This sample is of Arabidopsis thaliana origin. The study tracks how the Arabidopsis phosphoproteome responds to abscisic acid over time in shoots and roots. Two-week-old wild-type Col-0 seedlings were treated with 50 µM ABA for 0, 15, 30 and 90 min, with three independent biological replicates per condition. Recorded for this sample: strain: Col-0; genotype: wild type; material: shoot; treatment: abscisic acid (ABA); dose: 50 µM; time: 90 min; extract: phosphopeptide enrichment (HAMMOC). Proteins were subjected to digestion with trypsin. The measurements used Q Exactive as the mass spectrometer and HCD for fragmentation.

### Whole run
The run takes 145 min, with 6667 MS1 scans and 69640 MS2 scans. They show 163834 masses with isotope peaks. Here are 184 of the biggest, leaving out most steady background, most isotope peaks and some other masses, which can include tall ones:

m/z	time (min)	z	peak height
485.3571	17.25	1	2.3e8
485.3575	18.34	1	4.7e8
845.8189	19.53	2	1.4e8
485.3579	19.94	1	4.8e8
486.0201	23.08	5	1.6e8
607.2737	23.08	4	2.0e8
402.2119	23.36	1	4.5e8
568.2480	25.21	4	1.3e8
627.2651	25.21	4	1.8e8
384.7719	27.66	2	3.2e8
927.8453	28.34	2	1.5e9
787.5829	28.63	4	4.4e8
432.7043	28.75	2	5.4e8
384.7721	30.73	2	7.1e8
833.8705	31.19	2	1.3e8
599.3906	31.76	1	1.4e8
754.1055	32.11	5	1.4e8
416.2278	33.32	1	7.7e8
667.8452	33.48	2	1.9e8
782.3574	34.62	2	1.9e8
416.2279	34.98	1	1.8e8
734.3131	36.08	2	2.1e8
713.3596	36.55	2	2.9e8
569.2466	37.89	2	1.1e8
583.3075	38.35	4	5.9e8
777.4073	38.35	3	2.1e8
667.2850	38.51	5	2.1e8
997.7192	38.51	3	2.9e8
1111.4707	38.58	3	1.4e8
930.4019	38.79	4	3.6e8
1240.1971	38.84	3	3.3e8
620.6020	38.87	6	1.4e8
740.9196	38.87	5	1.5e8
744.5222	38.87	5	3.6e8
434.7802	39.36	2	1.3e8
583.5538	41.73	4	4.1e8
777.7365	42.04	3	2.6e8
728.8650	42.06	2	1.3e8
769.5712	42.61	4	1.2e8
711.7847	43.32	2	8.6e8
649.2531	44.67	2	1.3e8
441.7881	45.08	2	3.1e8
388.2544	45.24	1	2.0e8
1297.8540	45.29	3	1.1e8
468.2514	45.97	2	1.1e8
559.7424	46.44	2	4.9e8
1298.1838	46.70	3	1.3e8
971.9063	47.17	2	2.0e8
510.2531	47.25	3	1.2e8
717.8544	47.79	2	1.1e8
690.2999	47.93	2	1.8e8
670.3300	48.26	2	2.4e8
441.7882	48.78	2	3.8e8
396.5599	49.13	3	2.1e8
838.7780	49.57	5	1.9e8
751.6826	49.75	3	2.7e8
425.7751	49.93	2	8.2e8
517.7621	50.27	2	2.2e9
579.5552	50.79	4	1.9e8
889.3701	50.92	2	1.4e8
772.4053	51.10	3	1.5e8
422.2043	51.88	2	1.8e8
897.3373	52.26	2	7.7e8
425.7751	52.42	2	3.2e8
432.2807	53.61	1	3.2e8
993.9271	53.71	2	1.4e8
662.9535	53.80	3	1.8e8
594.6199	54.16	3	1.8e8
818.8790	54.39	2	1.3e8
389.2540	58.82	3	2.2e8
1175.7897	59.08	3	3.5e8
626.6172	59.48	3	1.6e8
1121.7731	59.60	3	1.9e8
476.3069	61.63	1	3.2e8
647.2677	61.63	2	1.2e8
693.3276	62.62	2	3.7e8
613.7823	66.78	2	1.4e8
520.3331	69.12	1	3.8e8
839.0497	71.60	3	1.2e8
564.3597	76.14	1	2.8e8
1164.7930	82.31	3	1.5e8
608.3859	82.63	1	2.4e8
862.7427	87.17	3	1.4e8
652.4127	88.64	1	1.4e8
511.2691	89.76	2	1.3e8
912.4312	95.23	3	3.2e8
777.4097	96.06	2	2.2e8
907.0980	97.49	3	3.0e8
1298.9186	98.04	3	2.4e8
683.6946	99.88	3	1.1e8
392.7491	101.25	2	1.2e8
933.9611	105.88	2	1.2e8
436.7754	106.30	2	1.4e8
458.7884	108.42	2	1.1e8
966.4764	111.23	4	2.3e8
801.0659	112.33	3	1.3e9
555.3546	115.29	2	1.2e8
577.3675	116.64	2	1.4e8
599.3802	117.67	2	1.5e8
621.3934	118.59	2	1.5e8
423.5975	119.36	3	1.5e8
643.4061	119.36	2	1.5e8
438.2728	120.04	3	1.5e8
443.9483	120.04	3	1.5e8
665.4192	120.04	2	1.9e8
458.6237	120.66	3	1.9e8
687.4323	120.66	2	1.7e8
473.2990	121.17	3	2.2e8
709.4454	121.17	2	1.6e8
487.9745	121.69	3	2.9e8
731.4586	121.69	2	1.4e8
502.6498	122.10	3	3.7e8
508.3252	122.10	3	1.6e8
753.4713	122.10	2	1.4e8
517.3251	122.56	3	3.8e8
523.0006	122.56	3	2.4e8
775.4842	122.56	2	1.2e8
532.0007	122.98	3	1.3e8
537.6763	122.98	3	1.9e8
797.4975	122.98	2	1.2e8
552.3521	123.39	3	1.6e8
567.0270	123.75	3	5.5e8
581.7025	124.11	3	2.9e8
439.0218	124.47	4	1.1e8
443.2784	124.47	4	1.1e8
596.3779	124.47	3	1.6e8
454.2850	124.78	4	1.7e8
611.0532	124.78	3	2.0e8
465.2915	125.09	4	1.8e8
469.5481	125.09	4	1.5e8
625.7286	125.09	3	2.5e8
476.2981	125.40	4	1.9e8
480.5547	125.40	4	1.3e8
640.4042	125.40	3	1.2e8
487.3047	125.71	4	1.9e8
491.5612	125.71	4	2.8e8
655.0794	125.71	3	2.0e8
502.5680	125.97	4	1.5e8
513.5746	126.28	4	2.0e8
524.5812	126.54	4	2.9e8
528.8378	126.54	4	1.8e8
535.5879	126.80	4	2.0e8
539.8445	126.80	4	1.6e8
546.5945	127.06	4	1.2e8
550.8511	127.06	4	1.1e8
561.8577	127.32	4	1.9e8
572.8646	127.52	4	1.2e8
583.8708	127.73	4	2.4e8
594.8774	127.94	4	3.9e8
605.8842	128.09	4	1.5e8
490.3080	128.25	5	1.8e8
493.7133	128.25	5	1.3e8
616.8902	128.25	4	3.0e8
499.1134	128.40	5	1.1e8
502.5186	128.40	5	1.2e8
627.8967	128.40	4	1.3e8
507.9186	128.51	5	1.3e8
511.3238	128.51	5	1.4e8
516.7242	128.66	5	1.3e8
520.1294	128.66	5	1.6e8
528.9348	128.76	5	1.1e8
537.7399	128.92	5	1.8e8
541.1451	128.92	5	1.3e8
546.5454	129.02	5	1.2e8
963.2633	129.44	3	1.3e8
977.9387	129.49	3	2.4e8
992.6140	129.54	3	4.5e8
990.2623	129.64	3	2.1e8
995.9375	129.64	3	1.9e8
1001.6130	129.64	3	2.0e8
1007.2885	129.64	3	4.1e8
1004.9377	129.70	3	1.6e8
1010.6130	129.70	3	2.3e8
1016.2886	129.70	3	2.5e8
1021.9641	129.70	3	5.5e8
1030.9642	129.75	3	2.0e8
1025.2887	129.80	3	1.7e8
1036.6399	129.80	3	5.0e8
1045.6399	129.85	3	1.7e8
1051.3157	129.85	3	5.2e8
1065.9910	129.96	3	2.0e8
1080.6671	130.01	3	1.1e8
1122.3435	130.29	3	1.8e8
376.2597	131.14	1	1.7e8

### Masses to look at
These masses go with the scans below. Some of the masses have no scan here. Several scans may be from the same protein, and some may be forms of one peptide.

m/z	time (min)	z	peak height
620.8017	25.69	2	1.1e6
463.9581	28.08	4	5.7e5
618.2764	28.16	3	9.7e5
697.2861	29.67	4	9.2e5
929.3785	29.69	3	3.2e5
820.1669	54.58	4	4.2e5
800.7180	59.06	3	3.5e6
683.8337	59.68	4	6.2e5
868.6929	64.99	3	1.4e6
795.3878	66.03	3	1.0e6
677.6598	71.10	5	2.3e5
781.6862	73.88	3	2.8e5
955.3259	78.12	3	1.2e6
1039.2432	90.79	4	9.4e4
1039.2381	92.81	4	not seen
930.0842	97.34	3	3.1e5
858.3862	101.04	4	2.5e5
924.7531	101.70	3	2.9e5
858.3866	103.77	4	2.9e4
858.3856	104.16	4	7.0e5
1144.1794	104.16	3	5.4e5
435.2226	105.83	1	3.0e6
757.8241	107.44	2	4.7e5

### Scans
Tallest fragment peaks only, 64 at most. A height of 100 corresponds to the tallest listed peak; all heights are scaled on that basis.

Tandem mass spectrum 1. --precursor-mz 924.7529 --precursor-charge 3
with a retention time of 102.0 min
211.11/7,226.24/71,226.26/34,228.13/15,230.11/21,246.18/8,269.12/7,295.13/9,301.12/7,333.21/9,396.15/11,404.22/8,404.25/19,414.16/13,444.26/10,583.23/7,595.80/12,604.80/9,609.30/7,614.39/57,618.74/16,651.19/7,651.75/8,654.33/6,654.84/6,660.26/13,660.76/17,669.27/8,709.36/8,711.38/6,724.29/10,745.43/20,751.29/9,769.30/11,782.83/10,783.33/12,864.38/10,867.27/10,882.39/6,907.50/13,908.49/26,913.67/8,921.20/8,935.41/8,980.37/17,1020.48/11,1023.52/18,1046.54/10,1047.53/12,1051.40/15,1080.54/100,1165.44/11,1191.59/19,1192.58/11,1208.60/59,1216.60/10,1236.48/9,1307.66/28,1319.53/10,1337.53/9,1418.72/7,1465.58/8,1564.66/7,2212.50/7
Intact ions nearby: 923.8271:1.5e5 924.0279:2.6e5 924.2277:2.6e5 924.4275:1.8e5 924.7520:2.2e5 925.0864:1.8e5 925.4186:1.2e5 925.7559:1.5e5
Marked peaks: y2 +VK 246.18 | y3 +S 333.21 | y4 +A 404.25 | y6 +PI 614.39 | y7 +M 745.43 | y8 +Y 908.49 | y9 +D 1023.52 | y10 +G 1080.54 | y11 +Q 1208.60 | y11++ 604.80 | y12 +V 1307.66 | b8 867.27 | b9 +L 980.37 | b10 +A 1051.40 | b11 +N 1165.44 | b12 +A 1236.48 | b13 +T 1337.53 | b14 +Q 1465.58 | b15 +V 1564.66 | y11-H2O++ 595.80 | y13-H2O++ 709.36 | b5-H3PO4 414.16 | b8-H3PO4 769.30 | b9-H3PO4 882.39 | int(QV) 228.13 | int(TQ) 230.11 | int(QGD) 301.12
Candidate: AGDST(ph)PEELANATQVQGDYMPIASVK - 60%; alternatively AGDS(ph)TPEELANATQVQGDYMPIASVK - 35%
Protein: Large ribosomal subunit protein eL13x (RPL13D, Q9FF90)

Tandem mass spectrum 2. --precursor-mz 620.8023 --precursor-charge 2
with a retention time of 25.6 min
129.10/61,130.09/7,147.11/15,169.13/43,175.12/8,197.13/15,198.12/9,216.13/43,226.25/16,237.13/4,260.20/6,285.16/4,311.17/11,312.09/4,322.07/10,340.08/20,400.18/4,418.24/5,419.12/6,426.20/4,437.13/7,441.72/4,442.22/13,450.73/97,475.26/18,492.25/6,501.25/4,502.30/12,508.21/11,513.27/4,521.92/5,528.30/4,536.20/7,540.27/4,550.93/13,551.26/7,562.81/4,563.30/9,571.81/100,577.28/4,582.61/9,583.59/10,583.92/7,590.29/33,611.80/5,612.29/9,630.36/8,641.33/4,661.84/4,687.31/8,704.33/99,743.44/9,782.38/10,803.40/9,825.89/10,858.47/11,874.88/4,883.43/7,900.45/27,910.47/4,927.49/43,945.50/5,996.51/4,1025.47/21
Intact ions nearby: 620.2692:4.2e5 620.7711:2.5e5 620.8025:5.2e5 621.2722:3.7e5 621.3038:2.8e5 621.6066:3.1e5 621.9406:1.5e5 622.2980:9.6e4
Marked peaks: y1 +K 147.11 | y2 +L 260.20 | y4 +NQ 502.30 | y5 +Q 630.36 | y6 +L 743.44 | y7 +D 858.47 | y8 +S(ph) 1025.47 | y9++ +K 577.28 | b2 +SK 216.13 | y1-H2O 129.10 | y1-NH3 130.09 | y8-H3PO4 927.49 | y9-H3PO4++ 528.30 | b2-H2O 198.12 | b3-H3PO4 285.16 | b4-H3PO4 400.18 | b5-H3PO4 513.27 | b6-H3PO4 641.33 | b8-H3PO4 883.43 | b8-H3PO4++ 442.22 | b9-H3PO4 996.51 | p-H3PO4++ 571.81 | p-NH3++ 612.29
Candidate: SKS(ph)DLQNQLK - 99%
Protein: Large ribosomal subunit protein uL29z (RPL35A, Q9SF53)

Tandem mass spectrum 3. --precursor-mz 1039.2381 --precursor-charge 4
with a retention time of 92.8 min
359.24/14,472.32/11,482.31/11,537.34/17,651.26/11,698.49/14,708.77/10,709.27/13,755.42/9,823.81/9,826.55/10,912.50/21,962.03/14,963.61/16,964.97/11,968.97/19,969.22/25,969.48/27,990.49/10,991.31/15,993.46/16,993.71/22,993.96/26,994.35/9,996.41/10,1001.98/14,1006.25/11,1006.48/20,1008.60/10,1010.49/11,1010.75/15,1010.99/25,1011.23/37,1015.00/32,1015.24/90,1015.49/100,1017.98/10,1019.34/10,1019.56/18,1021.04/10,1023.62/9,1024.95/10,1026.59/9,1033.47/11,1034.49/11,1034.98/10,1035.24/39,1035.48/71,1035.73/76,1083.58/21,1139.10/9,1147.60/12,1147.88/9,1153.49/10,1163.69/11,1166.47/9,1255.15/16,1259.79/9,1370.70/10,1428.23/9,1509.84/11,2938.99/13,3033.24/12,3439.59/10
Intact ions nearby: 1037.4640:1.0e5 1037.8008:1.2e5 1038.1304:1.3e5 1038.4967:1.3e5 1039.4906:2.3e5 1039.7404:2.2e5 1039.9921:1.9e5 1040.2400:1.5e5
Marked peaks: y3 +LAR 359.24 | y4 +I 472.32 | y6 +IL 698.49 | y7 +Q 826.55 | y8 +H 963.61 | y8++ 482.31 | y10 +AE 1163.69 | y14 1509.84 | y14++ 755.42 | y17++ +SNL 912.50 | y18++ +V 962.03 | y19++ +D 1019.56 | y20++ +Q 1083.58 | y21++ +Q 1147.60 | y23++ +SQ 1255.15 | b11++ 651.26 | y21-NH3++ 1139.10 | p-NH3++++ 1034.98 | p-NH3++++ iso1 1035.24 | p-NH3++++ iso2 1035.48 | p-NH3++++ iso3 1035.73
Candidate: S(ph)PSQVHHYGNNNTESQQQDVSNLSTSAAEHQILILAR - 80%; alternatively SPS(ph)QVHHYGNNNTESQQQDVSNLSTSAAEHQILILAR - 5%; alternatively anything else - 15%
Protein: Protein GRIP (GRIP, Q8S2T0)

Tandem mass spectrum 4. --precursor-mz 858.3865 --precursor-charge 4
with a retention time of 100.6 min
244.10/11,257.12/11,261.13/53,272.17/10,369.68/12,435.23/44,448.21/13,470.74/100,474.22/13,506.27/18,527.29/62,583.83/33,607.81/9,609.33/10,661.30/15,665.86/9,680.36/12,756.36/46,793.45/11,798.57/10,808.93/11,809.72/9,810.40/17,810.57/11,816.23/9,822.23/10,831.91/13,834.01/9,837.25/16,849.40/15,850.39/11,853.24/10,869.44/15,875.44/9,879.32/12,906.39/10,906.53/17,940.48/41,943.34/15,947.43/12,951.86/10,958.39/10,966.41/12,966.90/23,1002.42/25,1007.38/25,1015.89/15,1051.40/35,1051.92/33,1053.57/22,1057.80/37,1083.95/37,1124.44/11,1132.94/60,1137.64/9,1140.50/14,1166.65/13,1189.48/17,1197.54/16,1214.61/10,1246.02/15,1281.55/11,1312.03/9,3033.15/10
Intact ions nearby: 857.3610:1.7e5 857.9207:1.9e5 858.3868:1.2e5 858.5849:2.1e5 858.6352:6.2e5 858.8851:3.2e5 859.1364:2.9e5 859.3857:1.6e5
Marked peaks: y4 448.21 | y16++ 951.86 | y17++ +Q 1015.89 | y18++ +A 1051.40 | y19++ +Y 1132.94 | y20++ +L 1189.48 | y21++ +L 1246.02 | y22++ +A 1281.55 | b2 +LM(ox) 261.13 | b7 756.36 | b8 +I 869.44 | b9 +A 940.48 | b10 +L 1053.57 | b11 +L 1166.65 | y15-NH3++ 879.32 | y16-NH3++ 943.34 | y17-H3PO4++ 966.90 | y17-NH3++ 1007.38 | y18-H3PO4++ 1002.42 | y19-H3PO4++ 1083.95 | y19-NH3++ 1124.44 | y20-H3PO4++ 1140.50 | int(QQ) 257.12 | int(PEPTAI) 609.33
Candidate: LM(ox)PEPTAIALLYAQQQQMTTHDNM(ox)GS(ph)GSER - 50%; alternatively LM(ox)PEPTAIALLYAQQQQM(ox)TTHDNMGS(ph)GSER - 20%; alternatively LM(ox)PEPTAIALLYAQQQQM(ox)TT(ph)HDNMGSGSER - 10%; alternatively LM(ox)PEPTAIALLYAQQQQM(ox)T(ph)THDNMGSGSER - 10%
Protein: Heat shock 70 kDa protein 8 (HSP70-8, Q9SKY8)

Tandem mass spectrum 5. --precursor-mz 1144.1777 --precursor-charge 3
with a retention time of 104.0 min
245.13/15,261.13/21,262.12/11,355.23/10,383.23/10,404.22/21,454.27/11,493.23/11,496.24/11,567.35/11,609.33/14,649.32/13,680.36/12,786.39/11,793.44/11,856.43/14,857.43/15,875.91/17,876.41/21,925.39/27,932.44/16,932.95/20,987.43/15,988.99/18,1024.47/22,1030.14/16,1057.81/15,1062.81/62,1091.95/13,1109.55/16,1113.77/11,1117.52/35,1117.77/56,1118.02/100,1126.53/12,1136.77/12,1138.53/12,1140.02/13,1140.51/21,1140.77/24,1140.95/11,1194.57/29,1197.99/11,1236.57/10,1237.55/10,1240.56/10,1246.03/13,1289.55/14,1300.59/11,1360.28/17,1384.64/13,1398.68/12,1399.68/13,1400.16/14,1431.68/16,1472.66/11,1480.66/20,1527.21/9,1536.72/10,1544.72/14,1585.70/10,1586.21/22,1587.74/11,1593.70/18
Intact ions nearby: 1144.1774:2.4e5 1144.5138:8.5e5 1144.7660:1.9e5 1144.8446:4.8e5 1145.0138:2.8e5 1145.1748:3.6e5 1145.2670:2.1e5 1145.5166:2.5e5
Marked peaks: y19++ 1140.95 | y22++ +ALL 1289.55 | y28++ 1593.70 | y28+++ 1062.81 | b2 +LM 245.13 | b27++ 1480.66 | y19-H3PO4++ 1091.95 | y22-H3PO4++ 1240.56 | y26-H3PO4++ 1431.68 | y28-H3PO4++ 1544.72 | b25-NH3++ 1400.16
Candidate: LMPEPTAIALLYAQQQQM(ox)TTHDNM(ox)GSGS(ph)ER - 20%; alternatively LMPEPTAIALLYAQQQQM(ox)TTHDNM(ox)GS(ph)GSER - 20%; alternatively LMPEPTAIALLYAQQQQM(ox)TT(ph)HDNM(ox)GSGSER - 10%; alternatively LMPEPTAIALLYAQQQQM(ox)T(ph)THDNM(ox)GSGSER - 5%; alternatively anything else - 45%
Protein: Heat shock 70 kDa protein 8 (HSP70-8, Q9SKY8), if the peptide is right

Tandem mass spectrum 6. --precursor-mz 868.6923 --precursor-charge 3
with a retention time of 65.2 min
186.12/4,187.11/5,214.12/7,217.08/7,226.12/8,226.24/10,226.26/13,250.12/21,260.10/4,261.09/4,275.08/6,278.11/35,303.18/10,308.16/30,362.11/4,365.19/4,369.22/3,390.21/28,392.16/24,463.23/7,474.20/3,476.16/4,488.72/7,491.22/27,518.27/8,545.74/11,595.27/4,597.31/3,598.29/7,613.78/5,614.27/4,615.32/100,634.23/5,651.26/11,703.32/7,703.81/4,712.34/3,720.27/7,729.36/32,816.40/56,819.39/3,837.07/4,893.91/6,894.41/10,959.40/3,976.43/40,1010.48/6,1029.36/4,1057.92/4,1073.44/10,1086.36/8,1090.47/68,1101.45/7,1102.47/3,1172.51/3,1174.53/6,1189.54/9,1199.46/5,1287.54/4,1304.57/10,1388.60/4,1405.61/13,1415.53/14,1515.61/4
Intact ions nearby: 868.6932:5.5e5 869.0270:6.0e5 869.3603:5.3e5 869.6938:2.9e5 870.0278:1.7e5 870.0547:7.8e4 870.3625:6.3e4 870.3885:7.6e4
Marked peaks: y2 +QR 303.18 | y3 +S 390.21 | y4 +Q 518.27 | y5 +P 615.32 | y5++ 308.16 | y6 +N 729.36 | y6++ 365.19 | y7 +S 816.40 | y8 +C(cam) 976.43 | y8++ 488.72 | y9 +N 1090.47 | y9++ 545.74 | y10 +V 1189.54 | y10++ 595.27 | y11 +D 1304.57 | y12 +T 1405.61 | y16++ 893.91 | b2 +NY 278.11 | b3 +N 392.16 | b4 +V 491.22 | b5 +C(cam) 651.26 | b8 +S(ph)PN 1029.36 | b10 +GL 1199.46 | b12 +TD 1415.53 | y5-H2O 597.31 | y5-NH3 598.29 | y6-NH3 712.34 | y8-NH3 959.40 | y9-NH3 1073.44 | y10-NH3 1172.51 | y11-NH3 1287.54 | y12-NH3 1388.60 | b2-H2O 260.10 | b2-NH3 261.09 | b4-NH3 474.20 | b5-NH3 634.23 | b6-H3PO4 720.27 | a2 250.12 | a4 463.23 | int(NV-CO) 186.12 | int(NV) 214.12 | int(TD) 217.08 | int(PQ) 226.12 | int(NC(cam)) 275.08 | int(NC(cam)S) 362.11 | int(NC(cam)SN) 476.16 | y16++ iso1 894.41
Candidate: NYNVC(cam)S(ph)PNGLTDVNC(cam)SNPQSQR - 99%
Protein: Disease resistance protein RLM3 (RLM3, Q9FT77)

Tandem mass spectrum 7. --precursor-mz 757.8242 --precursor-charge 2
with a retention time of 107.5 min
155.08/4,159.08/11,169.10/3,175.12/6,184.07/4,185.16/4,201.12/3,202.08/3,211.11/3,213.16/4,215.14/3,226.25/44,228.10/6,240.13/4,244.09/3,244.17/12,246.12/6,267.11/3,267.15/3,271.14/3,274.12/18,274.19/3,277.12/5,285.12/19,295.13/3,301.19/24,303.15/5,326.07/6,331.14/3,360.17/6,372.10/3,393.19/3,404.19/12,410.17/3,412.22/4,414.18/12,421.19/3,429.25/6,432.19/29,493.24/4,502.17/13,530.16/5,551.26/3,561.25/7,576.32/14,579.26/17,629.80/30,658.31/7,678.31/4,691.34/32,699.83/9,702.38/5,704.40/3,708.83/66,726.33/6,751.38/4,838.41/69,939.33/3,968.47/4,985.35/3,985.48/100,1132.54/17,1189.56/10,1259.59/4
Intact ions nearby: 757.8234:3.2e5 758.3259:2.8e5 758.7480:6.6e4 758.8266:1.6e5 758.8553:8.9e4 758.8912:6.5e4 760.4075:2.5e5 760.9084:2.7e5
Marked peaks: y2 +PK 244.17 | y3 +G 301.19 | y4 +Q 429.25 | y5 +F 576.32 | y6 +D 691.34 | y7 +F 838.41 | y8 +F 985.48 | y8++ 493.24 | y9 +F 1132.54 | y10 +G 1189.56 | b2 +TG 159.08 | b3 +S(ph) 326.07 | b5 +GF 530.16 | b8 +FFD 939.33 | y4-NH3 412.22 | y11-H3PO4++ 629.80 | y12-H3PO4++ 658.31 | b3-H3PO4 228.10 | b4-H3PO4 285.12 | b5-H3PO4 432.19 | b6-H3PO4 579.26 | b7-H3PO4 726.33 | a5 502.17 | p-H3PO4++ 708.83 | int(GP) 155.08 | int(S(ph)GF) 372.10 | int(FFD) 410.17
Candidate: TGS(ph)GFFFDFQGPK - 99%
Protein: Disease resistance protein RLM3 (RLM3, Q9FT77)

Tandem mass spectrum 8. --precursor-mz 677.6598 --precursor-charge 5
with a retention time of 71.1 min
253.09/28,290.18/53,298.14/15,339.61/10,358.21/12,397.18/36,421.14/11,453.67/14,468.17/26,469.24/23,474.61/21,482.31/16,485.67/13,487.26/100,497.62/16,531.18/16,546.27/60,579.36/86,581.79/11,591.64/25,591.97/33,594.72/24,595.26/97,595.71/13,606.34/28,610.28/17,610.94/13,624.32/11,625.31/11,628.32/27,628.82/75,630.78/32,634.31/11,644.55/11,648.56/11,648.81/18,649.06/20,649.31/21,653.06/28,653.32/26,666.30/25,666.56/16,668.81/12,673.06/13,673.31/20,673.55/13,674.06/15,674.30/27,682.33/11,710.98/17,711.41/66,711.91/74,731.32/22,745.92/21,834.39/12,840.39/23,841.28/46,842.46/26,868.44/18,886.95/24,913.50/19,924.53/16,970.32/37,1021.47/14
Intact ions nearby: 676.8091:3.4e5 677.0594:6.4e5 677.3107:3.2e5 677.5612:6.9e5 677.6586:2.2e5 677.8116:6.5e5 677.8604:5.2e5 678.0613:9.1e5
Marked peaks: -
Candidate: unknown

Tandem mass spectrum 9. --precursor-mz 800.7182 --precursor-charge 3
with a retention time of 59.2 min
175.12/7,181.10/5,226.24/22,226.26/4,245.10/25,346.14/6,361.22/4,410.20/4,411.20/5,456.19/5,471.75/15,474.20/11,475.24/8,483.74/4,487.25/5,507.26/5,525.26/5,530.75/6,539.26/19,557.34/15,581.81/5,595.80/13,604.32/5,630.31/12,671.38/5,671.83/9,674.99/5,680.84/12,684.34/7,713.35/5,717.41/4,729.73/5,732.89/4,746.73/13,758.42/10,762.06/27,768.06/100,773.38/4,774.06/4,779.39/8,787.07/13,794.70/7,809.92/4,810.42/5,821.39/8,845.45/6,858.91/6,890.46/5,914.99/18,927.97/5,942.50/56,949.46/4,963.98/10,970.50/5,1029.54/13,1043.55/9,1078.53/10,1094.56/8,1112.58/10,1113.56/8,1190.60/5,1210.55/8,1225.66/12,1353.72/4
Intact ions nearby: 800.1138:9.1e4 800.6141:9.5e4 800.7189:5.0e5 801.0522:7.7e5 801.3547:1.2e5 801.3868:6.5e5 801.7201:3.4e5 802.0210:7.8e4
Marked peaks: y1 +R 175.12 | y3 +SV 361.22 | y5 +PV 557.34 | y6 +N 671.38 | y7 +S 758.42 | y8 +S 845.45 | y9 +P 942.50 | y9++ 471.75 | y10 +T 1043.55 | y11 +S(ph) 1210.55 | y15++ 858.91 | y17++ +PI 963.98 | y19++ +TQ 1078.53 | b2 +PM(ox) 245.10 | b3 +T 346.14 | b4 +Q 474.20 | b6 +PI 684.34 | b7 +H 821.39 | b7++ 411.20 | b8 +Q 949.46 | b8++ 475.24 | b9++ +Q 539.26 | b10 +I 1190.60 | b10++ 595.80 | y11-H3PO4 1112.58 | y12-H3PO4 1225.66 | y13-H3PO4 1353.72 | y15-H3PO4++ 809.92 | y17-H3PO4++ 914.99 | y19-H3PO4++ 1029.54 | b2-CH4SO 181.10 | b4-CH4SO 410.20 | b4-H2O 456.19 | b9-NH3++ 530.75 | b11-H3PO4++ 630.31 | b12-H3PO4++ 680.84 | p-H3PO4+++ 768.06 | p-CH4SO+++ 779.39 | int(PIHQQ) 604.32 | int(PIHQQI) 717.41 | y15-H3PO4++ iso1 810.42
Candidate: PM(ox)TQPIHQQIS(ph)TPSSNPVSVR - 95%
Protein: Calcium-dependent protein kinase 21 (CPK21, Q9ZSA2)

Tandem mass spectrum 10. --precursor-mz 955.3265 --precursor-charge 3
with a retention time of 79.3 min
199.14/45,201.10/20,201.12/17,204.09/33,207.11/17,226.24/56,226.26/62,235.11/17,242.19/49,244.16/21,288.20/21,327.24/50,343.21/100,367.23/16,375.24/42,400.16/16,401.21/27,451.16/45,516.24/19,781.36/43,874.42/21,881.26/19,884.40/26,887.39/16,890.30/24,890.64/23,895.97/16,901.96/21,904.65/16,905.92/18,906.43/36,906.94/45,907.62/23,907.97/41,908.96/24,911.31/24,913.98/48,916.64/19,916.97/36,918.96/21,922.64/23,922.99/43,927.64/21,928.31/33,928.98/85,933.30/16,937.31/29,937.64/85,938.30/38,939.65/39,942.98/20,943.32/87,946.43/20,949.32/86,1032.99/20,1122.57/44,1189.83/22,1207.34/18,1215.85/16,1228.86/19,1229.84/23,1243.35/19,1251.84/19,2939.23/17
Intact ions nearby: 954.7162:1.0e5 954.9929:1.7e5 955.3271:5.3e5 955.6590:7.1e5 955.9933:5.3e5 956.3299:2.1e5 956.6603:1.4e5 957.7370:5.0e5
Marked peaks: -
Candidate: none found

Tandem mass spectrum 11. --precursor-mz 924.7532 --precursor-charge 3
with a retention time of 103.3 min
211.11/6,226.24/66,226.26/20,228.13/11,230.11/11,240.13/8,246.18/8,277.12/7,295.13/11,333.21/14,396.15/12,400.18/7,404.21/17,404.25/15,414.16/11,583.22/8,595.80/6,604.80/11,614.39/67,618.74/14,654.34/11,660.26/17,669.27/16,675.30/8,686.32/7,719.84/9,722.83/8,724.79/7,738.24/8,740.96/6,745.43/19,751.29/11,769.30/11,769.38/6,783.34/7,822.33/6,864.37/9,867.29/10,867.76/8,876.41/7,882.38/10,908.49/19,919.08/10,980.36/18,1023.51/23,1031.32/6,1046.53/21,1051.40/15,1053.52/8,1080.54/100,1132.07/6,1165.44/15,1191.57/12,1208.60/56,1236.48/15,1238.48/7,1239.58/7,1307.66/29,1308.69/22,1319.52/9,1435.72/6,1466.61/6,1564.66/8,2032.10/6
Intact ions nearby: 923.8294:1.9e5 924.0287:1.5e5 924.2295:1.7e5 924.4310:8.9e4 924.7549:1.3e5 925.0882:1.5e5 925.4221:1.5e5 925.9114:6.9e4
Marked peaks: y2 +VK 246.18 | y3 +S 333.21 | y4 +A 404.25 | y6 +PI 614.39 | y7 +M 745.43 | y8 +Y 908.49 | y9 +D 1023.51 | y10 +G 1080.54 | y11 +Q 1208.60 | y11++ 604.80 | y12 +V 1307.66 | y12++ 654.34 | y13 +Q 1435.72 | b7 738.24 | b9 +EL 980.36 | b10 +A 1051.40 | b11 +N 1165.44 | b12 +A 1236.48 | b15 +TQV 1564.66 | y11-NH3 1191.57 | y11-H2O++ 595.80 | b5-H3PO4 414.16 | b8-H3PO4 769.30 | b9-H3PO4 882.38 | b13-H2O 1319.52 | p-NH3+++ 919.08 | int(QV) 228.13 | int(TQ) 230.11 | int(VQGD) 400.18
Candidate: AGDST(ph)PEELANATQVQGDYMPIASVK - 65%; alternatively AGDS(ph)TPEELANATQVQGDYMPIASVK - 35%
Protein: Large ribosomal subunit protein eL13x (RPL13D, Q9FF90)

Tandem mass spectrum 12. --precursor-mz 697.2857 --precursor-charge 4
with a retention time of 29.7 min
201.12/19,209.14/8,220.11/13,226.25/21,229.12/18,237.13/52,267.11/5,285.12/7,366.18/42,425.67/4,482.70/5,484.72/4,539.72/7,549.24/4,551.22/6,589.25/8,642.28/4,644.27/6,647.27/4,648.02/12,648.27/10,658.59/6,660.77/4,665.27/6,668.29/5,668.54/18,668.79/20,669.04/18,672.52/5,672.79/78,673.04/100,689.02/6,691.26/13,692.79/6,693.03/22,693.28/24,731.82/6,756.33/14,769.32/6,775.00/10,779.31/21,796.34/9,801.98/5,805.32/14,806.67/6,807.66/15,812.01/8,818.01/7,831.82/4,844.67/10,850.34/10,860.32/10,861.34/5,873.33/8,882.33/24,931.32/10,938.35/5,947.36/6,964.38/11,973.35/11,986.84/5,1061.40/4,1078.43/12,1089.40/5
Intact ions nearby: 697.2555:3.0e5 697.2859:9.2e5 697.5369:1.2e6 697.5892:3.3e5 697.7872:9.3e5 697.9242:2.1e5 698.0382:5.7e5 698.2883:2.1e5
Marked peaks: y2 +HE 285.12 | y4 +HE 551.22 | y5 +N 665.27 | y6 +N 779.31 | y7 +A 850.34 | y7++ 425.67 | y8 +N 964.38 | y8++ 482.70 | y9 +N 1078.43 | y9++ 539.72 | y10++ +V 589.25 | y13++ +GID 731.82 | y14++ +E 796.34 | y21+++ 807.66 | y23++++ +HE 672.52 | b2 +VH 237.13 | b3 +E 366.18 | b8 938.35 | b14++ 805.32 | y2-H2O 267.11 | y8-NH3 947.36 | y9-NH3 1061.40 | b9-H3PO4++ 484.72 | b10-H3PO4++ 549.24 | b12-H3PO4++ 642.28 | b14-H3PO4++ 756.33 | a2 209.14 | p-H3PO4++++ 672.79 | p-H2O++++ 692.79 | p-NH3++++ 693.03 | int(ID-CO) 201.12 | int(ID) 229.12 | p-H3PO4++++ iso1 673.04 | p-NH3++++ iso1 693.28
Candidate: VHEPGS(ph)HNQEEGIDVNNANNHEHE - 99%
Protein: B-box zinc finger protein 18 (BBX18, Q9SJU5)

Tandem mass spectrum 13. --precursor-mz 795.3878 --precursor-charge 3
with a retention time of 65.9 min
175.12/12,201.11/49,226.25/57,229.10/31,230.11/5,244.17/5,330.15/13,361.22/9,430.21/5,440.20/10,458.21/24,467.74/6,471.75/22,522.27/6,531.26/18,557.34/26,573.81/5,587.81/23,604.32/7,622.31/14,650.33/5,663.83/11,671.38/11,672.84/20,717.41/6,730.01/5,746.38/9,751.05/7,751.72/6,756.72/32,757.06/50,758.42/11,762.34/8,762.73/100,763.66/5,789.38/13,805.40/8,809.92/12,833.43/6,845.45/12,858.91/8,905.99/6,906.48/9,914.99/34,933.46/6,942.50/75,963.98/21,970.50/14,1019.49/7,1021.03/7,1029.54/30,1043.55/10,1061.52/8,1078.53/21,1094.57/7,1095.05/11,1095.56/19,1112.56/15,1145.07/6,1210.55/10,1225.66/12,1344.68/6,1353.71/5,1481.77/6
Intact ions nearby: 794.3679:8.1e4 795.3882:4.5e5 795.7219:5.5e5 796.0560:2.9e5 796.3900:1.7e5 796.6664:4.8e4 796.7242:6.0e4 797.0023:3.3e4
Against scan 9, this peptide measures about 15.99 Da lighter. The peaks in common include scan 9's y8, y9, y9++, y10, y11, y15++, y17++ and y19++. Moved by the same mass: that scan's b2 to 229.10, b3 to 330.15, b4 to 458.21, b7 to 805.40, b8 to 933.46.
Marked peaks: y1 +R 175.12 | y3 +SV 361.22 | y5 +PV 557.34 | y6 +N 671.38 | y7 +S 758.42 | y8 +S 845.45 | y9 +P 942.50 | y9++ 471.75 | y10 +T 1043.55 | y11 +S(ph) 1210.55 | y15++ 858.91 | y17++ +PI 963.98 | y19++ +TQ 1078.53 | b2 +PM 229.10 | b3 +T 330.15 | b4 +Q 458.21 | b7 +PIH 805.40 | b8 +Q 933.46 | b9 +Q 1061.52 | b9++ 531.26 | b10++ +I 587.81 | y11-H3PO4 1112.56 | y12-H3PO4 1225.66 | y13-H3PO4 1353.71 | y14-H3PO4 1481.77 | y15-H3PO4++ 809.92 | y17-H3PO4++ 914.99 | y18-NH3++ 1019.49 | y19-H3PO4++ 1029.54 | y20-H3PO4++ 1095.05 | b4-H2O 440.20 | b6-H2O 650.33 | b11-H3PO4++ 622.31 | b12-H3PO4 1344.68 | b12-H3PO4++ 672.84 | a2 201.11 | a4 430.21 | p-H3PO4+++ 762.73 | p-H2O+++ 789.38 | int(TQ) 230.11 | int(PIHQQ) 604.32 | int(PIHQQI) 717.41 | y20-H3PO4++ iso1 1095.56
Candidate: PMTQPIHQQIS(ph)TPSSNPVSVR - 95%; alternatively PMTQPIHQQIST(ph)PSSNPVSVR - 5%
Protein: Calcium-dependent protein kinase 21 (CPK21, Q9ZSA2)

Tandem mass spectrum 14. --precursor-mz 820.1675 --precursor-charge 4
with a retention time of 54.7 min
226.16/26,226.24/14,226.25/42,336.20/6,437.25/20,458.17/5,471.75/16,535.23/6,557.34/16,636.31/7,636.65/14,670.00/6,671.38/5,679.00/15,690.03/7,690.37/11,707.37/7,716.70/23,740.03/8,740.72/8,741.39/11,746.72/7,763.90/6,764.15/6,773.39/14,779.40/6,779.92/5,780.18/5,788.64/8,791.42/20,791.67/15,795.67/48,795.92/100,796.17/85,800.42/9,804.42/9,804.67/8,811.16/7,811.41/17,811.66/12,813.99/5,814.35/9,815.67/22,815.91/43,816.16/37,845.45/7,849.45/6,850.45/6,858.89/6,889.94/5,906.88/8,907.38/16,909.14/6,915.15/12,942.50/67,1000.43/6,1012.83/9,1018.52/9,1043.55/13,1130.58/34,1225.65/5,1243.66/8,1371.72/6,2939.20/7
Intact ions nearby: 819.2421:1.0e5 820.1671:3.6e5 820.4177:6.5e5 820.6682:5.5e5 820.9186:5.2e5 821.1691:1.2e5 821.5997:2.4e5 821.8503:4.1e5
Against scan 9, the neutral mass is about 877.51 Da heavier. Shared peaks include scan 9's y5, y6, y8, y9, y9++ and y10.
Marked peaks: y5 557.34 | y6 +N 671.38 | y8 +SS 845.45 | y9 +P 942.50 | y9++ 471.75 | y10 +T 1043.55 | y11 +S 1130.58 | y12 +I 1243.66 | y13 +Q 1371.72 | y25+++ 915.15 | b2 +KP 226.16 | b4 +QT(ph) 535.23 | b15++ 889.94 | b16+++ +Q 636.31 | b17+++ +Q 679.00 | b18+++ +I 716.70 | b20+++ +ST 779.40 | y7-NH3 741.39 | y12-H2O 1225.65 | b3-H2O 336.20 | b4-H3PO4 437.25 | p-H3PO4++++ 795.67 | p-H2O++++ 815.67 | p-NH3++++ 815.91 | b16+++ iso1 636.65 | p-H3PO4++++ iso1 795.92 | p-H3PO4++++ iso2 796.17 | p-NH3++++ iso1 816.16
Candidate: KPQT(ph)PTPKPM(ox)TQPIHQQISTPSSNPVSVR - 85%; alternatively anything else - 15%
Protein: Calcium-dependent protein kinase 21 (CPK21, Q9ZSA2)

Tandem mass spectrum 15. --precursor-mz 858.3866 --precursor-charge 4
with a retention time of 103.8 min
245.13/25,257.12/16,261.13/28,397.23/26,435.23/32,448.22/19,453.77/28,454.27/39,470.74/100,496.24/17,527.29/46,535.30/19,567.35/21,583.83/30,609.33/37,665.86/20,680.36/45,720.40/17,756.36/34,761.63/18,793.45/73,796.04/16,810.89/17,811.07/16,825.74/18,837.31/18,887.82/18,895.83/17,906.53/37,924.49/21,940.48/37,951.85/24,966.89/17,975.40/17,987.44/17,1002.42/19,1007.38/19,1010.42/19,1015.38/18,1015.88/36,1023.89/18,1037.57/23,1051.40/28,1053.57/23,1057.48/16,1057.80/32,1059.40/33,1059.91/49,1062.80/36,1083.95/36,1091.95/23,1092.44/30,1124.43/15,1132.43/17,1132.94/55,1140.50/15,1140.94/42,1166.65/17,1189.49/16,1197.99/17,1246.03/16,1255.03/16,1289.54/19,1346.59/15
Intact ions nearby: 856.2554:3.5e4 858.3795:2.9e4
Marked peaks: y4 448.22 | y15++ 887.82 | y16++ +Q 951.85 | y17++ +Q 1015.88 | y18++ +A 1051.40 | y19++ +Y 1132.94 | y20++ +L 1189.49 | y21++ +L 1246.03 | y28+++ 1057.48 | b2 +LM(ox) 261.13 | b7 756.36 | b9 +IA 940.48 | b10 +L 1053.57 | b11 +L 1166.65 | y17-H3PO4++ 966.89 | y17-NH3++ 1007.38 | y18-H3PO4++ 1002.42 | y19-H3PO4++ 1083.95 | y19-NH3++ 1124.43 | y20-H3PO4++ 1140.50 | int(PTAIA) 454.27 | int(PEPTA) 496.24 | int(PTAIAL) 567.35 | int(PEPTAI) 609.33
Candidate: LM(ox)PEPTAIALLYAQQQQMTTHDNM(ox)GS(ph)GSER - 50%; alternatively LM(ox)PEPTAIALLYAQQQQMT(ph)THDNM(ox)GSGSER - 15%; alternatively LM(ox)PEPTAIALLYAQQQQMTT(ph)HDNM(ox)GSGSER - 10%; alternatively LM(ox)PEPTAIALLYAQQQQM(ox)TTHDNMGS(ph)GSER - 10%
Protein: Heat shock 70 kDa protein 8 (HSP70-8, Q9SKY8)

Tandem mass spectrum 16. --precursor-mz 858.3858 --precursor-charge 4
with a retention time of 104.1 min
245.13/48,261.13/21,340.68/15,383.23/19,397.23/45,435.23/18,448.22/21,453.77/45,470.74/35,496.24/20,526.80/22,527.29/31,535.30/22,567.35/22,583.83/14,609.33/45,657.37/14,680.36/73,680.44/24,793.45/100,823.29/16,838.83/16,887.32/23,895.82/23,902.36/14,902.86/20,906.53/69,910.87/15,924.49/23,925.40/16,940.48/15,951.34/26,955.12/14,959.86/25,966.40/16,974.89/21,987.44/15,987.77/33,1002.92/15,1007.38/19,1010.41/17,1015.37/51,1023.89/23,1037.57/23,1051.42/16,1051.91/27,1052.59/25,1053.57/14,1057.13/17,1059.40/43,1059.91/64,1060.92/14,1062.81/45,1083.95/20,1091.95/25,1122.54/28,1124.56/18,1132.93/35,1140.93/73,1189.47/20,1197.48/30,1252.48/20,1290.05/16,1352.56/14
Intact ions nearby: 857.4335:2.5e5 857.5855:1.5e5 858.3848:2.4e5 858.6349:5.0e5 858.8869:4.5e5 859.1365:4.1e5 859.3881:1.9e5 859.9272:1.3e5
Marked peaks: y4 448.22 | y15++ 895.82 | y16++ +Q 959.86 | y17++ +Q 1023.89 | y18++ +A 1059.40 | y19++ +Y 1140.93 | y20++ +L 1197.48 | y26+++ 987.44 | y28+++ +PE 1062.81 | b2 +LM 245.13 | b9 924.49 | b10 +L 1037.57 | y14-NH3++ 823.29 | y15-NH3++ 887.32 | y16-H3PO4++ 910.87 | y16-NH3++ 951.34 | y17-H3PO4++ 974.89 | y17-NH3++ 1015.37 | y18-H3PO4++ 1010.41 | y19-H3PO4++ 1091.95 | int(PTAI) 383.23 | int(PEPTA) 496.24 | int(PTAIAL) 567.35 | int(PEPTAI) 609.33 | y26+++ iso1 987.77 | y18++ iso1 1059.91
Candidate: LMPEPTAIALLYAQQQQM(ox)TTHDNM(ox)GS(ph)GSER - 55%; alternatively LMPEPTAIALLYAQQQQM(ox)TT(ph)HDNM(ox)GSGSER - 15%; alternatively LMPEPTAIALLYAQQQQM(ox)T(ph)THDNM(ox)GSGSER - 15%
Protein: Heat shock 70 kDa protein 8 (HSP70-8, Q9SKY8)

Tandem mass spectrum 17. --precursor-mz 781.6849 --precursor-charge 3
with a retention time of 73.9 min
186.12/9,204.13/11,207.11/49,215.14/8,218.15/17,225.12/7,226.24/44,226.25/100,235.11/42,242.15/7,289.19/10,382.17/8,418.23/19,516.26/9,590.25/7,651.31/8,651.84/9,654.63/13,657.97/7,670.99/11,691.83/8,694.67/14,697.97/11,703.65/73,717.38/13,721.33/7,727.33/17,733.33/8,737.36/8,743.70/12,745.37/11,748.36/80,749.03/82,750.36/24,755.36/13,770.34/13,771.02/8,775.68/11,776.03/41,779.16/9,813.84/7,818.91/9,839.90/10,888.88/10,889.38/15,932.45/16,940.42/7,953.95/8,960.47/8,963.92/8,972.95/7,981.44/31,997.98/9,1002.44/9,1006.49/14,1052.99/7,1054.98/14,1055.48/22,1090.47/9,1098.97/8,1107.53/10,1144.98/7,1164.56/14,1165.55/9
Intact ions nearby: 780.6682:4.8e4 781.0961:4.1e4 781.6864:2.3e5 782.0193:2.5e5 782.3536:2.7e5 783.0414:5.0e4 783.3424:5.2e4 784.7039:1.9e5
Marked peaks: y2 +AK 218.15 | y3 +A 289.19 | y4 +E 418.23 | y7 +LAD 717.38 | y9 +NE 960.47 | y10 +F 1107.53 | y11 +G 1164.56 | y12++ +H 651.31 | y14++ +PP 748.36 | y16++ +NS(ph) 888.88 | y18++ +GK 981.44 | y18+++ 654.63 | y19++ +F 1054.98 | y19+++ 703.65 | y20+++ +A 727.33 | b2 +YA 235.11 | b3 +F 382.17 | b10++ 590.25 | b14++ 813.84 | b20++ 1098.97 | y16-H3PO4++ 839.90 | y18-H3PO4++ 932.45 | b7-H3PO4 750.36 | b20-NH3++ 1090.47 | a2 207.11 | p-H3PO4+++ 749.03 | p-H2O+++ 775.68 | int(GK) 186.12 | y16++ iso1 889.38 | y19++ iso1 1055.48
Candidate: YAFGKNS(ph)PPHGFNELADEAAK - 99%
Protein: Disease resistance protein RLM3 (RLM3, Q9FT77)

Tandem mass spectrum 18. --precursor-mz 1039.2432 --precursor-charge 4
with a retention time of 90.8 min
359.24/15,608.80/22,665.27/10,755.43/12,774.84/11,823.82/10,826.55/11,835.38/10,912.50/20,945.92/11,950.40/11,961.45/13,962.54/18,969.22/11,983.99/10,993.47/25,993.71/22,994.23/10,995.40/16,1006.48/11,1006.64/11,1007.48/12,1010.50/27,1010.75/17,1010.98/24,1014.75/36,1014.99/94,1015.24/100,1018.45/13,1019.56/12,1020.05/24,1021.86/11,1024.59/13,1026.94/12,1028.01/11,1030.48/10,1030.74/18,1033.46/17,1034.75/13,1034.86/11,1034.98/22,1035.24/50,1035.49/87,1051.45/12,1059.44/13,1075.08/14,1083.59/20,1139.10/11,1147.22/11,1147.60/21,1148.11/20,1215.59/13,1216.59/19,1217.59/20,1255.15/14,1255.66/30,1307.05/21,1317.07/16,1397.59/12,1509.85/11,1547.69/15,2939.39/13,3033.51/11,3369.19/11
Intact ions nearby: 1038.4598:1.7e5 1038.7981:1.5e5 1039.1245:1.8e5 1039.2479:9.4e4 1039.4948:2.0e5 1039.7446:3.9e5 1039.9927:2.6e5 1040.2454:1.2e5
Marked peaks: y3 +LAR 359.24 | y7 826.55 | y14 1509.85 | y14++ 755.43 | y17++ +SNL 912.50 | y19++ +DV 1019.56 | y20++ +Q 1083.59 | y21++ +Q 1147.60 | y23++ +SQ 1255.15 | y20-NH3++ 1075.08 | y21-NH3++ 1139.10 | b17-H3PO4++ 945.92 | p-H3PO4++++ 1014.75 | p-H2O++++ 1034.75 | p-NH3++++ 1034.98 | p-H3PO4++++ iso1 1014.99 | p-H3PO4++++ iso2 1015.24 | y23++ iso1 1255.66
Candidate: S(ph)PSQVHHYGNNNTESQQQDVSNLSTSAAEHQILILAR - 50%; alternatively anything else - 50%
Protein: Protein GRIP (GRIP, Q8S2T0), if the peptide is right

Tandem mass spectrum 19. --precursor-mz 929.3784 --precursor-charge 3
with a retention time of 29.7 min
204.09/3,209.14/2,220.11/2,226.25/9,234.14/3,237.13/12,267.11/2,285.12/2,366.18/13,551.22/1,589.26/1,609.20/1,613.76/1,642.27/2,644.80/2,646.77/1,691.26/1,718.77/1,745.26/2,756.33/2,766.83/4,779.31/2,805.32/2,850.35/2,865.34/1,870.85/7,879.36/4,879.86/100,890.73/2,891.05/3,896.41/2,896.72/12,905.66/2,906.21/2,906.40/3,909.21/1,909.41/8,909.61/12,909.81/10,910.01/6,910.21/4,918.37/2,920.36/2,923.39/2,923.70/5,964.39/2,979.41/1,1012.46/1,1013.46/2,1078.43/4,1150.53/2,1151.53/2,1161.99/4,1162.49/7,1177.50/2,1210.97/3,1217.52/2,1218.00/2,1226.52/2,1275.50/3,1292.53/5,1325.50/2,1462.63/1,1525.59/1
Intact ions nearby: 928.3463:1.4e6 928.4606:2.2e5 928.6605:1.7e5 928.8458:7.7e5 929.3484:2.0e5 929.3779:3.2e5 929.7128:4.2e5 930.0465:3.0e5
The same neutral mass as scan 12, in a different charge state and at about the same time. The peaks in common include scan 12's b14++, y2, y4, y6, y7, y8, y9 and y10++.
Marked peaks: y2 +HE 285.12 | y4 +HE 551.22 | y6 +NN 779.31 | y7 +A 850.35 | y8 +N 964.39 | y9 +N 1078.43 | y10 +V 1177.50 | y10++ 589.26 | y11 +D 1292.53 | y11++ 646.77 | y13 +GI 1462.63 | y21++ 1210.97 | y22++ +E 1275.50 | b2 +VH 237.13 | b3 +E 366.18 | b12++ 691.26 | b14++ +ID 805.32 | y2-H2O 267.11 | y21-H3PO4++ 1161.99 | b11-H3PO4 1226.52 | b11-H3PO4++ 613.76 | b12-H3PO4++ 642.27 | b14-H3PO4++ 756.33 | b19-H3PO4++ 1012.46 | a2 209.14 | p-H3PO4+++ 896.72 | p-H2O+++ 923.39 | p-NH3+++ 923.70 | y21-H3PO4++ iso1 1162.49
Candidate: VHEPGS(ph)HNQEEGIDVNNANNHEHE - 99%
Protein: B-box zinc finger protein 18 (BBX18, Q9SJU5)

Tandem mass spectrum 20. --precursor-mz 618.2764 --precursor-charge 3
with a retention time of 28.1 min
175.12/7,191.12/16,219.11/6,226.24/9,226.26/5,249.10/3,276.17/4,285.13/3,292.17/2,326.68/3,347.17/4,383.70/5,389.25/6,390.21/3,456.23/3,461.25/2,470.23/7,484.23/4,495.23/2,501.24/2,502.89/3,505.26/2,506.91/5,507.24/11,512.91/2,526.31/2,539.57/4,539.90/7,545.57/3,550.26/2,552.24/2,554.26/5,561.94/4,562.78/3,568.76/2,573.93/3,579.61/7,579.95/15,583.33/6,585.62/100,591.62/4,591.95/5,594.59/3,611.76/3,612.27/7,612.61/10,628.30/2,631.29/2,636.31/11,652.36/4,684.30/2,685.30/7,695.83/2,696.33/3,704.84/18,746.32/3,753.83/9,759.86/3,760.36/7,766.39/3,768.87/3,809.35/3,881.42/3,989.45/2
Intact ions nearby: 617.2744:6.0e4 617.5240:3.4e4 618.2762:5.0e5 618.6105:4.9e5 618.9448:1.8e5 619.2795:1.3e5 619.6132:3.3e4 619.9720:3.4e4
Marked peaks: y1 +R 175.12 | y2 +T 276.17 | y3 +I 389.25 | y4 +H 526.31 | y5 +G 583.33 | y5++ 292.17 | y9++ 554.26 | y10++ +D 611.76 | y11++ +F 685.30 | y12++ +H 753.83 | y12+++ 502.89 | y13+++ +Q 545.57 | y14+++ +F 594.59 | b2 +AF 219.11 | b3 +Q 347.17 | b4 +H 484.23 | b5 +F 631.29 | b6 +D 746.32 | b8 +KD 989.45 | b8++ 495.23 | y6-H3PO4 652.36 | y6-H3PO4++ 326.68 | y7-H3PO4 766.39 | y7-H3PO4++ 383.70 | y8-H3PO4 881.42 | y9-H3PO4++ 505.26 | y10-H3PO4++ 562.78 | y11-H3PO4++ 636.31 | y12-H3PO4++ 704.84 | y13-H3PO4++ 768.87 | y13-NH3++ 809.35 | a2 191.12 | a4 456.23 | p-H3PO4+++ 585.62 | p-H2O+++ 612.27 | p-NH3+++ 612.61 | int(HF) 285.13
Candidate: AFQHFDKDNS(ph)GHITR - 99%
Protein: Calcium-dependent protein kinase 21 (CPK21, Q9ZSA2)

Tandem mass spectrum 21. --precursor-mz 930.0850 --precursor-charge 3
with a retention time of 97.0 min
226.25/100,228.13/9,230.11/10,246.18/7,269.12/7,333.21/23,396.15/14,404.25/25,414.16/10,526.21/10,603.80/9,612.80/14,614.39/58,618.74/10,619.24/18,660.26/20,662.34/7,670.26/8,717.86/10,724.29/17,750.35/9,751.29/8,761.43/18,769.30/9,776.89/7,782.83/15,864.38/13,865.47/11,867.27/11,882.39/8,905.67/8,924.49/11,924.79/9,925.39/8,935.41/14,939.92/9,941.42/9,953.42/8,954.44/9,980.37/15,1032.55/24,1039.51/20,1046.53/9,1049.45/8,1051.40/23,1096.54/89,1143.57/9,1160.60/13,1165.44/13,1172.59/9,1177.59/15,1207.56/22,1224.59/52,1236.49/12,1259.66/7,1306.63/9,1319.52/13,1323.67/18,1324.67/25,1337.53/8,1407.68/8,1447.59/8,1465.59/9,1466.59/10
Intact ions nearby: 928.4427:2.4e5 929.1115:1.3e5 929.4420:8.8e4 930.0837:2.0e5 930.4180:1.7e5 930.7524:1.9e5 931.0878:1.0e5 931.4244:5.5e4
Marked peaks: y2 +VK 246.18 | y3 +S 333.21 | y4 +A 404.25 | y6 +PI 614.39 | y7 +M(ox) 761.43 | y8 +Y 924.49 | y9 +D 1039.51 | y10 +G 1096.54 | y11 +Q 1224.59 | y11++ 612.80 | y12 +V 1323.67 | y12++ 662.34 | y14++ +TQ 776.89 | b8 867.27 | b9 +L 980.37 | b10 +A 1051.40 | b11 +N 1165.44 | b12 +A 1236.49 | b13 +T 1337.53 | b14 +Q 1465.59 | y10-CH4SO 1032.55 | y11-CH4SO 1160.60 | y11-NH3 1207.56 | y11-H2O++ 603.80 | y12-CH4SO 1259.66 | y12-NH3 1306.63 | y13-NH3++ 717.86 | b5-H3PO4 414.16 | b8-H3PO4 769.30 | b9-H3PO4 882.39 | b10-H3PO4 953.42 | b13-H2O 1319.52 | int(QV) 228.13 | int(TQ) 230.11 | y12 iso1 1324.67 | b14 iso1 1466.59
Candidate: AGDST(ph)PEELANATQVQGDYM(ox)PIASVK - 65%; alternatively AGDS(ph)TPEELANATQVQGDYM(ox)PIASVK - 35%
Protein: Large ribosomal subunit protein eL13x (RPL13D, Q9FF90)

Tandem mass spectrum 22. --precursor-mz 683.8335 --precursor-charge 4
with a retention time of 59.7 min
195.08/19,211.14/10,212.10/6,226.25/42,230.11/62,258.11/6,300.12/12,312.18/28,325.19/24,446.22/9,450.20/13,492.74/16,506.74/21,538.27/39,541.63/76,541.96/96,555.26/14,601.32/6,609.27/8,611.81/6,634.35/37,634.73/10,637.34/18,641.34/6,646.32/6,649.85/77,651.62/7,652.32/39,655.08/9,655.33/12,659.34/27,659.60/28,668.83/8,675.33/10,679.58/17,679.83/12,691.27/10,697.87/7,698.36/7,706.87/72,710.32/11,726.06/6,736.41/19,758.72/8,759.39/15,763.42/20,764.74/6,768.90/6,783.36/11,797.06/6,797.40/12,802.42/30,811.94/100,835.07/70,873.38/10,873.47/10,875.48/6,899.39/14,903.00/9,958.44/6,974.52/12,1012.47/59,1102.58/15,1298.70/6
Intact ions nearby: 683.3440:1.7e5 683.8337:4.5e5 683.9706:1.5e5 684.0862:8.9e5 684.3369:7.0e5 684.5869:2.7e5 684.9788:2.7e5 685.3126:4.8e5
Marked peaks: y2 +HR 312.18 | y4 +PE 538.27 | y5 +V 637.34 | y6 +V 736.41 | y7 +H 873.47 | y8 +T 974.52 | y9 +Q 1102.58 | y10++ +V 601.32 | y11 +P 1298.70 | y11++ 649.85 | y12++ +N 706.87 | y13++ +I 763.42 | y14++ +P 811.94 | y14+++ 541.63 | y20+++ 758.72 | y21+++ +D 797.06 | y22+++ +N 835.07 | b2 +TQ 230.11 | y11-NH3++ 641.34 | y12-H2O++ 697.87 | y12-NH3++ 698.36 | y16-H3PO4++ 903.00 | b2-H2O 212.10 | b9-H3PO4 899.39 | b9-H3PO4++ 450.20 | b10-H3PO4 1012.47 | b10-H3PO4++ 506.74 | b11-H3PO4++ 555.26 | b12-H3PO4++ 611.81 | b13-H3PO4++ 668.83 | p-H3PO4++++ 659.34 | p-NH3++++ 679.58 | int(IP) 211.14 | int(PIN) 325.19 | y14+++ iso1 541.96 | p-H3PO4++++ iso1 659.60 | p-NH3++++ iso1 679.83 | y21+++ iso1 797.40
Candidate: TQNDGGEKS(ph)IPINPVQTHVVPEHR - 95%
Protein: Calcium-dependent protein kinase 21 (CPK21, Q9ZSA2)

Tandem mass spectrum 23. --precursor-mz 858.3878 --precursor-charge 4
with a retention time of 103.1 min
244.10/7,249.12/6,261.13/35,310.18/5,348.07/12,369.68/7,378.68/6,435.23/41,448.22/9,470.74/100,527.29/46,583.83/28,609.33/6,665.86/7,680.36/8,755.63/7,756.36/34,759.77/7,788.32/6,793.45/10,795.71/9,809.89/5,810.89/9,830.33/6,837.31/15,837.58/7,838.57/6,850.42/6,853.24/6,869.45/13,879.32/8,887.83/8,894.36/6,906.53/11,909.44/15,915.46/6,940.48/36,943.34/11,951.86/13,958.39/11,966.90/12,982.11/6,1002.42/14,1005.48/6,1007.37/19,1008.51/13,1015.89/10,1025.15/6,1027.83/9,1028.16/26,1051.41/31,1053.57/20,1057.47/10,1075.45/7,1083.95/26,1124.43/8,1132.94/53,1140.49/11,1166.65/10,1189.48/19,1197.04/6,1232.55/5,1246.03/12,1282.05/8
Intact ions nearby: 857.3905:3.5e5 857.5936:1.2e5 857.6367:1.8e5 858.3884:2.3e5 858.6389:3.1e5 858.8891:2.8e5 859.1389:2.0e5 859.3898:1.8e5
Marked peaks: y4 448.22 | y13++ 759.77 | y15++ +QQ 887.83 | y16++ +Q 951.86 | y17++ +Q 1015.89 | y18++ +A 1051.41 | y19++ +Y 1132.94 | y19+++ 755.63 | y20++ +L 1189.48 | y21++ +L 1246.03 | y26+++ 982.11 | y28+++ +PE 1057.47 | b2 +LM(ox) 261.13 | b7 756.36 | b8 +I 869.45 | b9 +A 940.48 | b10 +L 1053.57 | b11 +L 1166.65 | y15-NH3++ 879.32 | y16-NH3++ 943.34 | y17-H3PO4++ 966.90 | y17-NH3++ 1007.37 | y18-H3PO4++ 1002.42 | y19-H3PO4++ 1083.95 | y19-NH3++ 1124.43 | y20-H3PO4++ 1140.49 | y21-H3PO4++ 1197.04 | y22-H3PO4++ 1232.55 | int(PEPTAI) 609.33
Candidate: LM(ox)PEPTAIALLYAQQQQMTTHDNM(ox)GS(ph)GSER - 55%; alternatively LM(ox)PEPTAIALLYAQQQQMT(ph)THDNM(ox)GSGSER - 10%; alternatively LM(ox)PEPTAIALLYAQQQQMTT(ph)HDNM(ox)GSGSER - 10%; alternatively LM(ox)PEPTAIALLYAQQQQM(ox)TT(ph)HDNMGSGSER - 10%; alternatively anything else - 15%
Protein: Heat shock 70 kDa protein 8 (HSP70-8, Q9SKY8)

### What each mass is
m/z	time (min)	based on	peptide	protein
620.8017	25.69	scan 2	SKS(ph)DLQNQLK	RPL35A
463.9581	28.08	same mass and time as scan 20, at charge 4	AFQHFDKDNS(ph)GHITR	CPK21
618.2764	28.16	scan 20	AFQHFDKDNS(ph)GHITR	CPK21
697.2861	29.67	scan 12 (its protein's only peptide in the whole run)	VHEPGS(ph)HNQEEGIDVNNANNHEHE	BBX18 (rests on one peptide)
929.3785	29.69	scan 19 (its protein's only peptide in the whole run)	VHEPGS(ph)HNQEEGIDVNNANNHEHE	BBX18 (rests on one peptide)
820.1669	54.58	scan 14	KPQT(ph)PTPKPM(ox)TQPIHQQISTPSSNPVSVR	CPK21
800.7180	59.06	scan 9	PM(ox)TQPIHQQIS(ph)TPSSNPVSVR	CPK21
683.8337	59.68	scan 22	TQNDGGEKS(ph)IPINPVQTHVVPEHR	CPK21
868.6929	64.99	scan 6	NYNVC(cam)S(ph)PNGLTDVNC(cam)SNPQSQR	RLM3
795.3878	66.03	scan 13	PMTQPIHQQIS(ph)TPSSNPVSVR (site uncertain)	CPK21
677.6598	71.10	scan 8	unknown	-
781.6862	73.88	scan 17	YAFGKNS(ph)PPHGFNELADEAAK	RLM3
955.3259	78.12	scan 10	unknown	-
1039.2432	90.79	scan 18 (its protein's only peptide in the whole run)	S(ph)PSQVHHYGNNNTESQQQDVSNLSTSAAEHQILILAR (uncertain)	GRIP, if the peptide is right (rests on one peptide)
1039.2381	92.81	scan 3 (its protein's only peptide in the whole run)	S(ph)PSQVHHYGNNNTESQQQDVSNLSTSAAEHQILILAR (site uncertain)	GRIP (rests on one peptide)
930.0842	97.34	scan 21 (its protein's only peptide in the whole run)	AGDST(ph)PEELANATQVQGDYM(ox)PIASVK (site uncertain)	RPL13D (rests on one peptide)
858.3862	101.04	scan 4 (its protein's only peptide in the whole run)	LM(ox)PEPTAIALLYAQQQQMTTHDNM(ox)GS(ph)GSER (site uncertain)	HSP70-8 (rests on one peptide)
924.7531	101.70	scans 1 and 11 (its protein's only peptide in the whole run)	AGDST(ph)PEELANATQVQGDYMPIASVK (site uncertain)	RPL13D (rests on one peptide)
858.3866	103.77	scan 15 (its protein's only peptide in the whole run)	LM(ox)PEPTAIALLYAQQQQMTTHDNM(ox)GS(ph)GSER (site uncertain)	HSP70-8 (rests on one peptide)
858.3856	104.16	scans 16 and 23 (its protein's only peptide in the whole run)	LMPEPTAIALLYAQQQQM(ox)TTHDNM(ox)GS(ph)GSER (site uncertain)	HSP70-8 (rests on one peptide)
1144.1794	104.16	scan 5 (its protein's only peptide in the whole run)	LMPEPTAIALLYAQQQQM(ox)TTHDNM(ox)GSGS(ph)ER (only a guess)	HSP70-8, if the peptide is right (rests on one peptide)
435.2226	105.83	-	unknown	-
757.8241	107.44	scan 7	TGS(ph)GFFFDFQGPK	RLM3

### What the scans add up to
- Scans 6, 7 and 17: 3 peptides of Disease resistance protein RLM3 (RLM3, Q9FT77). These scans cover residues 348-368, 658-679 and 697-709 of its 796 residues.
- Scans 9, 13, 14, 20 and 22: 4 peptides of Calcium-dependent protein kinase 21 (CPK21, Q9ZSA2). These scans cover residues 11-63 and 460-474 of its 531 residues.